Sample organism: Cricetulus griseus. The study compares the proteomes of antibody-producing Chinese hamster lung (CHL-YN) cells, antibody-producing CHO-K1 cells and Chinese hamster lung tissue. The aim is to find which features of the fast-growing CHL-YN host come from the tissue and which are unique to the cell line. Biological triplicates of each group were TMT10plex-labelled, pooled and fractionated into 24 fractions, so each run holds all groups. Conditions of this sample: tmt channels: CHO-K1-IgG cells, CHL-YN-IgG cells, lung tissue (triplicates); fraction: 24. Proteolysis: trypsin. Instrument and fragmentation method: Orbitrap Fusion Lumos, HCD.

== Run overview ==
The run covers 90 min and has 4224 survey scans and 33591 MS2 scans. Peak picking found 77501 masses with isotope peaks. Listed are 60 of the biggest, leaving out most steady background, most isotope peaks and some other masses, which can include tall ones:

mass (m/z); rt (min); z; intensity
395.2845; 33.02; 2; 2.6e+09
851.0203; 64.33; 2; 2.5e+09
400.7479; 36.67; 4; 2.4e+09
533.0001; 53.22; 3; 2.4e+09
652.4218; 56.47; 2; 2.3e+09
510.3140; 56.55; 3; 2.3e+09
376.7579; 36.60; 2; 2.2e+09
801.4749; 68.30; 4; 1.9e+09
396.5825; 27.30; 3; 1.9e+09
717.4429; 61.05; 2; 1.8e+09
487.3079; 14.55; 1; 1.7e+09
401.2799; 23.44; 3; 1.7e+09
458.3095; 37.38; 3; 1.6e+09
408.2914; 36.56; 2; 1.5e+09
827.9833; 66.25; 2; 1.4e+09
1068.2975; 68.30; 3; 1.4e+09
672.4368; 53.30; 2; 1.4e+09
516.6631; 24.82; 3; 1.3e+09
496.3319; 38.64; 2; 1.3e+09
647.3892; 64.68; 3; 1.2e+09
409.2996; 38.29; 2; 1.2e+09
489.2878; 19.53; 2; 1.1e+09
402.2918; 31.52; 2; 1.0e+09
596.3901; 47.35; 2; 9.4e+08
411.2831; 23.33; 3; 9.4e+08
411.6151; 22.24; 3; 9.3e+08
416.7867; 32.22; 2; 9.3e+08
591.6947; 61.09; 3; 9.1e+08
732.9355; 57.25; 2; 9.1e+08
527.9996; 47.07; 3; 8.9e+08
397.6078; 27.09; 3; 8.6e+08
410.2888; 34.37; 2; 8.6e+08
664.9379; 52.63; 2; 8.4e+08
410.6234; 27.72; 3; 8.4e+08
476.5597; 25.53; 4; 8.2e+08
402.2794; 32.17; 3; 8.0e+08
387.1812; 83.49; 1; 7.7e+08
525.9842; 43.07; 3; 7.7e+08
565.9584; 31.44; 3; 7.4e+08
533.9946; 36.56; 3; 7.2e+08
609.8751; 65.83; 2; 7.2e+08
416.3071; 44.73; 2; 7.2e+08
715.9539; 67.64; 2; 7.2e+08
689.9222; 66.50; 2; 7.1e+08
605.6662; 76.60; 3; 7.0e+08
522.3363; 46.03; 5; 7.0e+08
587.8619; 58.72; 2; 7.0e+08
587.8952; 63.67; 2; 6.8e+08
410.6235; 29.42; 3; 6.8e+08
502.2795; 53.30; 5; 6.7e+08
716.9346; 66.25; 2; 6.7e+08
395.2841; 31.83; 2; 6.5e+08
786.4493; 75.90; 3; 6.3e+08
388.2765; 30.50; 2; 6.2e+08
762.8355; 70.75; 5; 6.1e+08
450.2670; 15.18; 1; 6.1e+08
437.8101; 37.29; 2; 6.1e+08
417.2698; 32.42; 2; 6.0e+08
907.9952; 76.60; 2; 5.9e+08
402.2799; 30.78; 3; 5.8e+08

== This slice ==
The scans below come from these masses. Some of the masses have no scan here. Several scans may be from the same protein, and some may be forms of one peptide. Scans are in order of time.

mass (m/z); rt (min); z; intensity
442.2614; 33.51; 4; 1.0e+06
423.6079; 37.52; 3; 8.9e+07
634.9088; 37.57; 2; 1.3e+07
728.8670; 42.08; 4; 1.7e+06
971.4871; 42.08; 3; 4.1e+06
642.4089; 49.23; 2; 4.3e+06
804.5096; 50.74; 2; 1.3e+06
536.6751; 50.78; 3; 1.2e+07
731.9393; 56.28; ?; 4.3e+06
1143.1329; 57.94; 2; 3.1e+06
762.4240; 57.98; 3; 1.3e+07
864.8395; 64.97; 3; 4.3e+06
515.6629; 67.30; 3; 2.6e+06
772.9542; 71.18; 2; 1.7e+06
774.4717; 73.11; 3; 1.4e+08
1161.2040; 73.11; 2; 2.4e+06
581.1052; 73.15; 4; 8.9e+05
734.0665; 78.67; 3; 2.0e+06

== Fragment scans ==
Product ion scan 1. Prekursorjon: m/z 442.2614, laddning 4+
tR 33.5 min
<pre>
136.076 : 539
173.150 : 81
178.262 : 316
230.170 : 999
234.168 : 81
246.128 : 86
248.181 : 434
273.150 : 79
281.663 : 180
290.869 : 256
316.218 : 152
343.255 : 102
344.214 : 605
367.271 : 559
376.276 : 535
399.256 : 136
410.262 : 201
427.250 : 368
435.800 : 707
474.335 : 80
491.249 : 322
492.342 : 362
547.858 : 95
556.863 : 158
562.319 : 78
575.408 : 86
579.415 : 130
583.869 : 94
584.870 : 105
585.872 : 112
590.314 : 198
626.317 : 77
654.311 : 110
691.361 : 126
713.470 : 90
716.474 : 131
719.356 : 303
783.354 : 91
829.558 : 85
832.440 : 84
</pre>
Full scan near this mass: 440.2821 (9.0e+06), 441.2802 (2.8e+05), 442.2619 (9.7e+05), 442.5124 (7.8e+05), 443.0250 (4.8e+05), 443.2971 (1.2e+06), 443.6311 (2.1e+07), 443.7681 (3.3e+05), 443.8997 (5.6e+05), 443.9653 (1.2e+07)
Peptide matches: {"[TMT6plex]-NM[Oxidation]YELHK[TMT6plex]K[TMT6plex]": 0.99}
From: Eukaryotic translation initiation factor 3 subunit F (Eif3f, A0A8C2LP68)
What each peak is: 136.076 -> imm Y; 230.170 -> cleaved tag; 290.869 -> y3+++; 316.218 -> a1; 344.214 -> b1; 367.271 -> y2++; 376.276 -> y1; 427.250 -> b2-CH4SO; 435.800 -> y3++; 491.249 -> b2; 492.342 -> y4++; 547.858 -> y5-H2O++; 556.863 -> y5++; 590.314 -> b3-CH4SO; 626.317 -> a3; 654.311 -> b3; 719.356 -> b4-CH4SO; 783.354 -> b4; 832.440 -> b5-CH4SO

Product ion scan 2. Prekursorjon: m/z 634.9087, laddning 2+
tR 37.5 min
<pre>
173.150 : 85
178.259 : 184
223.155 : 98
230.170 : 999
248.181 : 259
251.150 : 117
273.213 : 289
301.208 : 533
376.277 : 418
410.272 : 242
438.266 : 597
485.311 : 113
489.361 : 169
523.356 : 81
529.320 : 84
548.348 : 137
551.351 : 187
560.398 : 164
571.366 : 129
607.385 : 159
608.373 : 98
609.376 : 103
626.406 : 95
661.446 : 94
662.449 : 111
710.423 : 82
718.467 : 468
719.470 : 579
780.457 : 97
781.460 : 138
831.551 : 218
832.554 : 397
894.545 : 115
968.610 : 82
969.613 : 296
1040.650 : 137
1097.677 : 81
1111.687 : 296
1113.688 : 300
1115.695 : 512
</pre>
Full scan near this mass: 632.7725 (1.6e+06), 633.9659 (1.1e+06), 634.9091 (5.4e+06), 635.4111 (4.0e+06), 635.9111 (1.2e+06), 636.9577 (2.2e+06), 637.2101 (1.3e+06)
Peptide matches: {"[TMT6plex]-AHLGTALK[TMT6plex]": 0.99}
From: Small ribosomal subunit protein uS12 (Rps23, G3HIY3)
What each peak is: 223.155 -> int. HL-CO; 230.170 -> cleaved tag; 251.150 -> int. HL; 273.213 -> a1; 301.208 -> b1; 376.277 -> y1; 410.272 -> a2; 438.266 -> b2; 489.361 -> y2; 523.356 -> a3; 551.351 -> b3; 560.398 -> y3; 608.373 -> b4; 661.446 -> y4; 718.467 -> y5; 780.457 -> b6; 831.551 -> y6; 968.610 -> y7

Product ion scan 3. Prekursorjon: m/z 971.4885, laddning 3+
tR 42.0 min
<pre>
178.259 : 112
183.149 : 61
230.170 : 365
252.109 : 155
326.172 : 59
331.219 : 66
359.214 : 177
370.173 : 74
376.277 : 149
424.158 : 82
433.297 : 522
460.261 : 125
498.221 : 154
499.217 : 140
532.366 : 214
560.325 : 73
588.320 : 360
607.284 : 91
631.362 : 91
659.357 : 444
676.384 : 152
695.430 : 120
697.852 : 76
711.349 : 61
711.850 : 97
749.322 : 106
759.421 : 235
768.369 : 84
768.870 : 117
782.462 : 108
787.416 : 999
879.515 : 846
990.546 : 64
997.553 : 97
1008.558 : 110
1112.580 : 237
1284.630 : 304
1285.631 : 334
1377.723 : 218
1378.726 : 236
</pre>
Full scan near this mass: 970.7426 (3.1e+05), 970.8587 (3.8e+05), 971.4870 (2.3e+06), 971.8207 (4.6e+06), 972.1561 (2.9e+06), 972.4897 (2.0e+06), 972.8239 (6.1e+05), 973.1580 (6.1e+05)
Peptide matches: {"[TMT6plex]-ETQAQPLDGDHNPGSQEPSYVGK[TMT6plex]": 0.99}
From: Peroxisomal membrane protein PEX16 (Pex16, G3GYH9)
What each peak is: 230.170 -> cleaved tag; 252.109 -> int. HN; 326.172 -> int. PLD; 331.219 -> a1; 359.214 -> b1; 370.173 -> int. PGSQ; 376.277 -> y1; 424.158 -> int. GDHN; 433.297 -> y2; 460.261 -> b2; 498.221 -> int. PLDGD; 499.217 -> int. PGSQE; 532.366 -> y3; 560.325 -> a3; 588.320 -> b3; 631.362 -> a4; 659.357 -> b4; 695.430 -> y4; 711.349 -> b11++; 711.850 -> b11++ isotope; 759.421 -> a5; 768.369 -> b12++; 768.870 -> b12++ isotope; 782.462 -> y5; 787.416 -> b5; 879.515 -> y6; 990.546 -> y7-H2O; 997.553 -> b7; 1008.558 -> y7; 1112.580 -> b8; 1284.630 -> b10; 1285.631 -> b10 isotope; 1377.723 -> y11; 1378.726 -> y11 isotope

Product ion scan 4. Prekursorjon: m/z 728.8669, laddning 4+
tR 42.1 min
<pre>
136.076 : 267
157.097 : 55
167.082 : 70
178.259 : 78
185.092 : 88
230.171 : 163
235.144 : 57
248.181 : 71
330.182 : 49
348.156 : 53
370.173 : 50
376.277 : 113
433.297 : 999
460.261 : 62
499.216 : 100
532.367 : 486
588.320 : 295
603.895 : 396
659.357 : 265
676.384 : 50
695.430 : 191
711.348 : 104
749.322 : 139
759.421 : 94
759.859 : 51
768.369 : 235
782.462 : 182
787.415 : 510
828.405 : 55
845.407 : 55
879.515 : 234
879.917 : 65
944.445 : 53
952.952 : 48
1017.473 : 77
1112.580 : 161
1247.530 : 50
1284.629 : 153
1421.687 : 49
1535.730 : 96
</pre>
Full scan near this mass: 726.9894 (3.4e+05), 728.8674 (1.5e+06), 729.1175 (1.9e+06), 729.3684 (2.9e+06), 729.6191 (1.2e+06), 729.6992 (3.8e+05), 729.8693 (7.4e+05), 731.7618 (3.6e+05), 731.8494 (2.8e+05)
Same neutral mass as scan 3, in a different charge state and at about the same time. Shared peaks include scan 3's b11++, b12++, y1, y2, y3, y4, y5 and y6.
Peptide matches: {"[TMT6plex]-ETQAQPLDGDHNPGSQEPSYVGK[TMT6plex]": 0.99}
From: Peroxisomal membrane protein PEX16 (Pex16, G3GYH9)
What each peak is: 136.076 -> imm Y; 157.097 -> int. VG; 167.082 -> int. PS-H2O; 185.092 -> int. PS; 230.171 -> cleaved tag; 348.156 -> int. PSY; 370.173 -> int. PGSQ; 376.277 -> y1; 433.297 -> y2; 460.261 -> b2; 499.216 -> int. PGSQE; 532.367 -> y3; 588.320 -> b3; 659.357 -> b4; 695.430 -> y4; 711.348 -> b11++; 759.421 -> a5; 759.859 -> b12-NH3++; 768.369 -> b12++; 782.462 -> y5; 787.415 -> b5; 845.407 -> b14++; 879.515 -> y6; 879.917 -> b15-H2O++; 944.445 -> b16-NH3++; 952.952 -> b16++; 1017.473 -> b17++; 1112.580 -> b8; 1284.629 -> b10; 1421.687 -> b11; 1535.730 -> b12

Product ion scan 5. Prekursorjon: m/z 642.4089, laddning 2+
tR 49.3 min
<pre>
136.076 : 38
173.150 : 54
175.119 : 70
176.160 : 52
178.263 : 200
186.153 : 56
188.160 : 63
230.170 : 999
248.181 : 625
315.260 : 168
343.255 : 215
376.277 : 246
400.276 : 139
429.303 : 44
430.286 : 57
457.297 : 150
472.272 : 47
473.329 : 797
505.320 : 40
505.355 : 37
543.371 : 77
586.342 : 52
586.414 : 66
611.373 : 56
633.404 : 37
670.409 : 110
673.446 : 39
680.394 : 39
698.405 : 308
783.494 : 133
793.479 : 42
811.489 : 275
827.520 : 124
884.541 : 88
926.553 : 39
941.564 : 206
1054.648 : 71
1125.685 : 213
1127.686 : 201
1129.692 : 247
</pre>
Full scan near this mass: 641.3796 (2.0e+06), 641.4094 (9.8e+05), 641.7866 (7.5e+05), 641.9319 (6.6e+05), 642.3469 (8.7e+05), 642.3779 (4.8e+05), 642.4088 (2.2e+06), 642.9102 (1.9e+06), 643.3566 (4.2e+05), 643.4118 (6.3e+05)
Peptide matches: {"[TMT6plex]-LGGPGSLPK[TMT6plex]": 0.99}
From: Leucine rich repeat containing 58 (Lrrc58, A0A3L7HRK6)
What each peak is: 230.170 -> cleaved tag; 315.260 -> a1; 343.255 -> b1; 376.277 -> y1; 400.276 -> b2; 429.303 -> a3; 457.297 -> b3; 473.329 -> y2; 586.414 -> y3; 611.373 -> b5; 633.404 -> precursor-H2O++; 670.409 -> a6; 673.446 -> y4; 680.394 -> b6-H2O; 698.405 -> b6; 783.494 -> a7; 793.479 -> b7-H2O; 811.489 -> b7; 827.520 -> y6; 884.541 -> y7; 941.564 -> y8

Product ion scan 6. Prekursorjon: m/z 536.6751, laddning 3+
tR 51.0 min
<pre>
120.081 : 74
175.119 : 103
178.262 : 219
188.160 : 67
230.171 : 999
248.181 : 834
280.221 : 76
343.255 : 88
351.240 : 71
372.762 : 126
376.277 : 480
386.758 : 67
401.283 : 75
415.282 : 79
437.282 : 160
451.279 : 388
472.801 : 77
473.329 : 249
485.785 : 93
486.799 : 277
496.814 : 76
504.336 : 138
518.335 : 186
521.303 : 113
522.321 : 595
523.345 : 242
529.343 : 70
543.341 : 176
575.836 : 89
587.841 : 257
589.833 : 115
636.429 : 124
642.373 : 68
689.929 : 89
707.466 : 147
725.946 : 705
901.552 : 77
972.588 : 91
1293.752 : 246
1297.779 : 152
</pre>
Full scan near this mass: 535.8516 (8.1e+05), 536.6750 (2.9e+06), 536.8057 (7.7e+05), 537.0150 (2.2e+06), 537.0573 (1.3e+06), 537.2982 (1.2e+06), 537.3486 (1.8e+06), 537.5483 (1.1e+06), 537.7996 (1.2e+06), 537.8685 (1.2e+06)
Peptide matches: {"[TMT6plex]-K[TMT6plex]NAEALFK[TMT6plex]": 0.99}
From: Protein S100 (S100a8, A0A061IM07)
What each peak is: 120.081 -> imm F; 230.171 -> cleaved tag; 351.240 -> b2++; 376.277 -> y1; 386.758 -> b3++; 451.279 -> b4++; 486.799 -> b5++; 523.345 -> y2; 543.341 -> b6++; 636.429 -> y3; 707.466 -> y4; 901.552 -> b4; 972.588 -> b5

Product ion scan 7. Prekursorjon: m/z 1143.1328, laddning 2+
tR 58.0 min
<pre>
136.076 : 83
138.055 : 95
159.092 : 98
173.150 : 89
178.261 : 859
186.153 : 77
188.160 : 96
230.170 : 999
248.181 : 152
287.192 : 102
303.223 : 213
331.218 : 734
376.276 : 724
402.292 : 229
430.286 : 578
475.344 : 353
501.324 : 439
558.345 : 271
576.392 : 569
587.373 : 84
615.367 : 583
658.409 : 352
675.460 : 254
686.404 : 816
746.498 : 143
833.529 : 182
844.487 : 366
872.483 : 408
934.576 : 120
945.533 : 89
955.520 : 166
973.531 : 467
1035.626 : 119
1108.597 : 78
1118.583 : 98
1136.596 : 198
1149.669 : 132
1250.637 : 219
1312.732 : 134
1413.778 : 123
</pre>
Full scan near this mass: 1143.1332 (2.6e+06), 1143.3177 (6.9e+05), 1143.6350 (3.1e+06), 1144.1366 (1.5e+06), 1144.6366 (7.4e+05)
Peptide matches: {"[TMT6plex]-TVAGGAWTYNTTSAVTVK[TMT6plex]": 0.99}
From: Large ribosomal subunit protein eL43 (Rpl37a, G3H3Z5)
What each peak is: 136.076 -> imm Y; 159.092 -> imm W; 230.170 -> cleaved tag; 303.223 -> a1; 331.218 -> b1; 376.276 -> y1; 402.292 -> a2; 430.286 -> b2; 475.344 -> y2; 501.324 -> b3; 558.345 -> b4; 576.392 -> y3; 587.373 -> a5; 615.367 -> b5; 658.409 -> a6; 675.460 -> y4; 686.404 -> b6; 746.498 -> y5; 833.529 -> y6; 844.487 -> a7; 872.483 -> b7; 934.576 -> y7; 945.533 -> a8; 955.520 -> b8-H2O; 973.531 -> b8; 1035.626 -> y8; 1108.597 -> a9; 1118.583 -> b9-H2O; 1136.596 -> b9; 1149.669 -> y9; 1250.637 -> b10; 1312.732 -> y10; 1413.778 -> y11

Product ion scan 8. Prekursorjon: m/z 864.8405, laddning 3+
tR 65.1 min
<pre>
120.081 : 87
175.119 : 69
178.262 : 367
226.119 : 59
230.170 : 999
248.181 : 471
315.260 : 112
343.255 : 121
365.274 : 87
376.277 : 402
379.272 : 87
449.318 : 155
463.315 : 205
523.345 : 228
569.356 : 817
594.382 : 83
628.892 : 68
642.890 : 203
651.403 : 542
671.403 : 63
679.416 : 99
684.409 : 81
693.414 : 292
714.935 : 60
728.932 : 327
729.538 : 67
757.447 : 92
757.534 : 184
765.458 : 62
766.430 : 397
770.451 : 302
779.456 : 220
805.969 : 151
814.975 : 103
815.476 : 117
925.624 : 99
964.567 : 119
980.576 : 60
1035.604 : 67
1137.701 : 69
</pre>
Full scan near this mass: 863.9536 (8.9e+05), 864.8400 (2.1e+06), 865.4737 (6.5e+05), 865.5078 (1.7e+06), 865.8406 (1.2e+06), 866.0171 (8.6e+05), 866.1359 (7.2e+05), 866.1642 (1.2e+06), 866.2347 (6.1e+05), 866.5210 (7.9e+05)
Peptide matches: {"[TMT6plex]-IGK[TMT6plex]PAPDFTATAVVDGAFK[TMT6plex]": 0.99}
From: Peroxiredoxin-2 (PRDX2, Q8K3U7)
What each peak is: 120.081 -> imm F; 230.170 -> cleaved tag; 315.260 -> a1; 343.255 -> b1; 376.277 -> y1; 379.272 -> b3++; 463.315 -> b5++; 523.345 -> y2; 569.356 -> b7++; 594.382 -> y3; 642.890 -> b8++; 651.403 -> y4; 684.409 -> b9-H2O++; 693.414 -> b9++; 728.932 -> b10++; 729.538 -> a3; 757.534 -> b3; 766.430 -> y5; 770.451 -> b11-H2O++; 779.456 -> b11++; 805.969 -> b12-H2O++; 814.975 -> b12++; 815.476 -> b12++ isotope; 925.624 -> b5; 964.567 -> y7; 1035.604 -> y8; 1137.701 -> b7

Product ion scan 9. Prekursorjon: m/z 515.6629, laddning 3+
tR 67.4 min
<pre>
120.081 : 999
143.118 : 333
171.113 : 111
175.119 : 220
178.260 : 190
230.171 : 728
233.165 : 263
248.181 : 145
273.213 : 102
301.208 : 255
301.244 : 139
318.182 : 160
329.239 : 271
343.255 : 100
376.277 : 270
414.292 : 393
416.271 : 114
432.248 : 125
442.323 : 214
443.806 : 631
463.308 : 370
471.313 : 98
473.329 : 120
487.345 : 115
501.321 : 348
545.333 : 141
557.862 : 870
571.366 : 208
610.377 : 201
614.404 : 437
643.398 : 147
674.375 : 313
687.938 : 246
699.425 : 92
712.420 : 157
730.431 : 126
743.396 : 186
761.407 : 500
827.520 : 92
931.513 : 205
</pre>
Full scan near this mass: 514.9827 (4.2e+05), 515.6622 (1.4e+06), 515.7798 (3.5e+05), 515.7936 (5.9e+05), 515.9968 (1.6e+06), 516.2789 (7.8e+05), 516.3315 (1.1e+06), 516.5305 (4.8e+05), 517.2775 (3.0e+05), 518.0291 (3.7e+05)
Peptide matches: {"GLFIIDAK[TMT6plex]GILR": 0.99}
From: Peroxiredoxin-2 (PRDX2, Q8K3U7)
What each peak is: 120.081 -> imm F; 143.118 -> a2; 171.113 -> b2; 175.119 -> y1; 230.171 -> cleaved tag; 318.182 -> b3; 443.806 -> y6++; 501.321 -> y7++; 557.862 -> y8++; 614.404 -> y9++; 687.938 -> y10++

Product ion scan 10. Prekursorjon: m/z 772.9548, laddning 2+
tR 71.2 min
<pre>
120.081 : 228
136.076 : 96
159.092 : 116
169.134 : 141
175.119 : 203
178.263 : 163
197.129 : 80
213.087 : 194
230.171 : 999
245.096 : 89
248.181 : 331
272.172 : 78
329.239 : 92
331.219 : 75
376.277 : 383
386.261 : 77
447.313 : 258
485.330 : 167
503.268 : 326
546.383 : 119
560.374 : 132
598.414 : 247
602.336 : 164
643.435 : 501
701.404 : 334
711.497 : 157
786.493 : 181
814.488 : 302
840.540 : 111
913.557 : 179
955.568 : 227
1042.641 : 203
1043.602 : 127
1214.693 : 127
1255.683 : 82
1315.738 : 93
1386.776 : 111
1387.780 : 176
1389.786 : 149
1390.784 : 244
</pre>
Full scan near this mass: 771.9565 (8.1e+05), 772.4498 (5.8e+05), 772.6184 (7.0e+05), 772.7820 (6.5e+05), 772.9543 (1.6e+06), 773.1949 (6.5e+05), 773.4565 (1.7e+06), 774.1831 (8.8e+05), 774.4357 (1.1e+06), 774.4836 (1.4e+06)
Peptide matches: {"[TMT6plex]-TGDVVIVLTGWR": 0.99}
From: Pyruvate kinase (Pkm, A0A9J7K853)
What each peak is: 159.092 -> imm W; 175.119 -> y1; 230.171 -> cleaved tag; 331.219 -> b1; 503.268 -> b3; 602.336 -> b4; 701.404 -> b5; 786.493 -> a6; 814.488 -> b6; 913.557 -> b7; 1042.641 -> y9; 1214.693 -> y11

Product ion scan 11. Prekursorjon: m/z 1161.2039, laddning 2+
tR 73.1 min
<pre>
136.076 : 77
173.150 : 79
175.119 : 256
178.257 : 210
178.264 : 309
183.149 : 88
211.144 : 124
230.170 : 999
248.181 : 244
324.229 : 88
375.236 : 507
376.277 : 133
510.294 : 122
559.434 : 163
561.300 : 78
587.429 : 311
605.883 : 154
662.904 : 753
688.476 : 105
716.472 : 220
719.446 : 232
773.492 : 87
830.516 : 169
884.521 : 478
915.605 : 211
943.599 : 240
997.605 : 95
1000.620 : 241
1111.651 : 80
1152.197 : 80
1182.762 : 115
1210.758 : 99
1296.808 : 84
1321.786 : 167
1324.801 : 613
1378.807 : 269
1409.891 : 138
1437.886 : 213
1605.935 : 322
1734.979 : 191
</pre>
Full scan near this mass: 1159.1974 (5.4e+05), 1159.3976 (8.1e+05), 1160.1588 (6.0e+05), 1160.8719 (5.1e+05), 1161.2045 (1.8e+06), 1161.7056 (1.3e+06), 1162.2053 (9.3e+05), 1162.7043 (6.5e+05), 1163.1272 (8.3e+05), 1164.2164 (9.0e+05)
Peptide matches: {"[TMT6plex]-K[TMT6plex]EGGLGPLNIPLLADVTR": 0.99}
From: Peroxiredoxin-2 (PRDX2, Q8K3U7)
What each peak is: 175.119 -> y1; 183.149 -> int. PL-CO; 211.144 -> int. PL; 230.170 -> cleaved tag; 324.229 -> int. IPL; 375.236 -> y3; 510.294 -> int. PLLAD; 559.434 -> a1; 561.300 -> y5; 587.429 -> b1; 662.904 -> b9++; 688.476 -> a2; 716.472 -> b2; 719.446 -> b10++; 773.492 -> b3; 830.516 -> b4; 884.521 -> y8; 915.605 -> a5; 943.599 -> b5; 997.605 -> y9; 1000.620 -> b6; 1111.651 -> y10; 1152.197 -> precursor-H2O++; 1182.762 -> a8; 1210.758 -> b8; 1296.808 -> a9; 1321.786 -> y12; 1324.801 -> b9; 1378.807 -> y13; 1409.891 -> a10; 1437.886 -> b10; 1605.935 -> y16; 1734.979 -> y17

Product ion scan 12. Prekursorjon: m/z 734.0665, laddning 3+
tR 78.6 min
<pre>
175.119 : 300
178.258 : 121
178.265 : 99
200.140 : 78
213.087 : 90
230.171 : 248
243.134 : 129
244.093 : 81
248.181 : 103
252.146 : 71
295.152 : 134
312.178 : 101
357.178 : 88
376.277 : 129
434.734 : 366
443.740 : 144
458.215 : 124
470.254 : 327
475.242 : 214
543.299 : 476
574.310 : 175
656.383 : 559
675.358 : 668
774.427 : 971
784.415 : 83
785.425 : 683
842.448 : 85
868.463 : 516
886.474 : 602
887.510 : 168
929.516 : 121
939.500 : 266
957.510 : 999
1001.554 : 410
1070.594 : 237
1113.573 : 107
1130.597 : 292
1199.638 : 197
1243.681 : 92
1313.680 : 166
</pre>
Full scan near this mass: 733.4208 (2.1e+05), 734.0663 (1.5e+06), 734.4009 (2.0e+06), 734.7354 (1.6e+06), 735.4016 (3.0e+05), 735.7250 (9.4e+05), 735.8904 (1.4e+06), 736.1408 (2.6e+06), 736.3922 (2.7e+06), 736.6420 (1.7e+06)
Peptide matches: {"[TMT6plex]-PSELETALENIVTVYHR": 0.99}
From: Protein S100 (S100a8, A0A061IM07)
What each peak is: 175.119 -> y1; 230.171 -> cleaved tag; 243.134 -> int. EL; 244.093 -> int. EN; 295.152 -> y2-NH3; 312.178 -> y2; 357.178 -> int. LEN; 458.215 -> y3-NH3; 475.242 -> y3; 543.299 -> b3; 574.310 -> y4; 656.383 -> b4; 675.358 -> y5; 774.427 -> y6; 785.425 -> b5; 868.463 -> b6-H2O; 886.474 -> b6; 887.510 -> y7; 929.516 -> a7; 939.500 -> b7-H2O; 957.510 -> b7; 1001.554 -> y8; 1070.594 -> b8; 1113.573 -> y9-NH3; 1130.597 -> y9; 1199.638 -> b9; 1243.681 -> y10; 1313.680 -> b10

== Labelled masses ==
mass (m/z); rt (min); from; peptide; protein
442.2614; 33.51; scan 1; [TMT6plex]-NM[Oxidation]YELHK[TMT6plex]K[TMT6plex]; Eif3f
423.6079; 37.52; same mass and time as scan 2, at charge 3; [TMT6plex]-AHLGTALK[TMT6plex]; Rps23
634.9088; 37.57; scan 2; [TMT6plex]-AHLGTALK[TMT6plex]; Rps23
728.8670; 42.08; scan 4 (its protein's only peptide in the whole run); [TMT6plex]-ETQAQPLDGDHNPGSQEPSYVGK[TMT6plex]; Pex16 (rests on one peptide)
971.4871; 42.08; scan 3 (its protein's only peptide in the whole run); [TMT6plex]-ETQAQPLDGDHNPGSQEPSYVGK[TMT6plex]; Pex16 (rests on one peptide)
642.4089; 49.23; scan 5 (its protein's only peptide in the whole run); [TMT6plex]-LGGPGSLPK[TMT6plex]; Lrrc58 (rests on one peptide)
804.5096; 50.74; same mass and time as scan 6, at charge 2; [TMT6plex]-K[TMT6plex]NAEALFK[TMT6plex]; S100a8
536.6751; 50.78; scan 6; [TMT6plex]-K[TMT6plex]NAEALFK[TMT6plex]; S100a8
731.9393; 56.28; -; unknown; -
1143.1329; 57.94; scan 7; [TMT6plex]-TVAGGAWTYNTTSAVTVK[TMT6plex]; Rpl37a
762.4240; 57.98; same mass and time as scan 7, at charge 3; [TMT6plex]-TVAGGAWTYNTTSAVTVK[TMT6plex]; Rpl37a
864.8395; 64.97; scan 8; [TMT6plex]-IGK[TMT6plex]PAPDFTATAVVDGAFK[TMT6plex]; PRDX2
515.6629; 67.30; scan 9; GLFIIDAK[TMT6plex]GILR; PRDX2
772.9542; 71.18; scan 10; [TMT6plex]-TGDVVIVLTGWR; Pkm
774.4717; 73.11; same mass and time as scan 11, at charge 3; [TMT6plex]-K[TMT6plex]EGGLGPLNIPLLADVTR; PRDX2
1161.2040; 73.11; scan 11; [TMT6plex]-K[TMT6plex]EGGLGPLNIPLLADVTR; PRDX2
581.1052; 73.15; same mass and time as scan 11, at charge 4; [TMT6plex]-K[TMT6plex]EGGLGPLNIPLLADVTR; PRDX2
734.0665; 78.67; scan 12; [TMT6plex]-PSELETALENIVTVYHR; S100a8

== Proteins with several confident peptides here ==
- Scans 6 and 12: 2 peptides of Protein S100 (S100a8, A0A061IM07). These scans cover residues 2-18 and 49-56 of its 89 residues.
- Scans 8, 9 and 11: 3 peptides of Peroxiredoxin-2 (PRDX2, Q8K3U7). These scans cover residues 8-26, 92-109 and 128-139 of its 198 residues.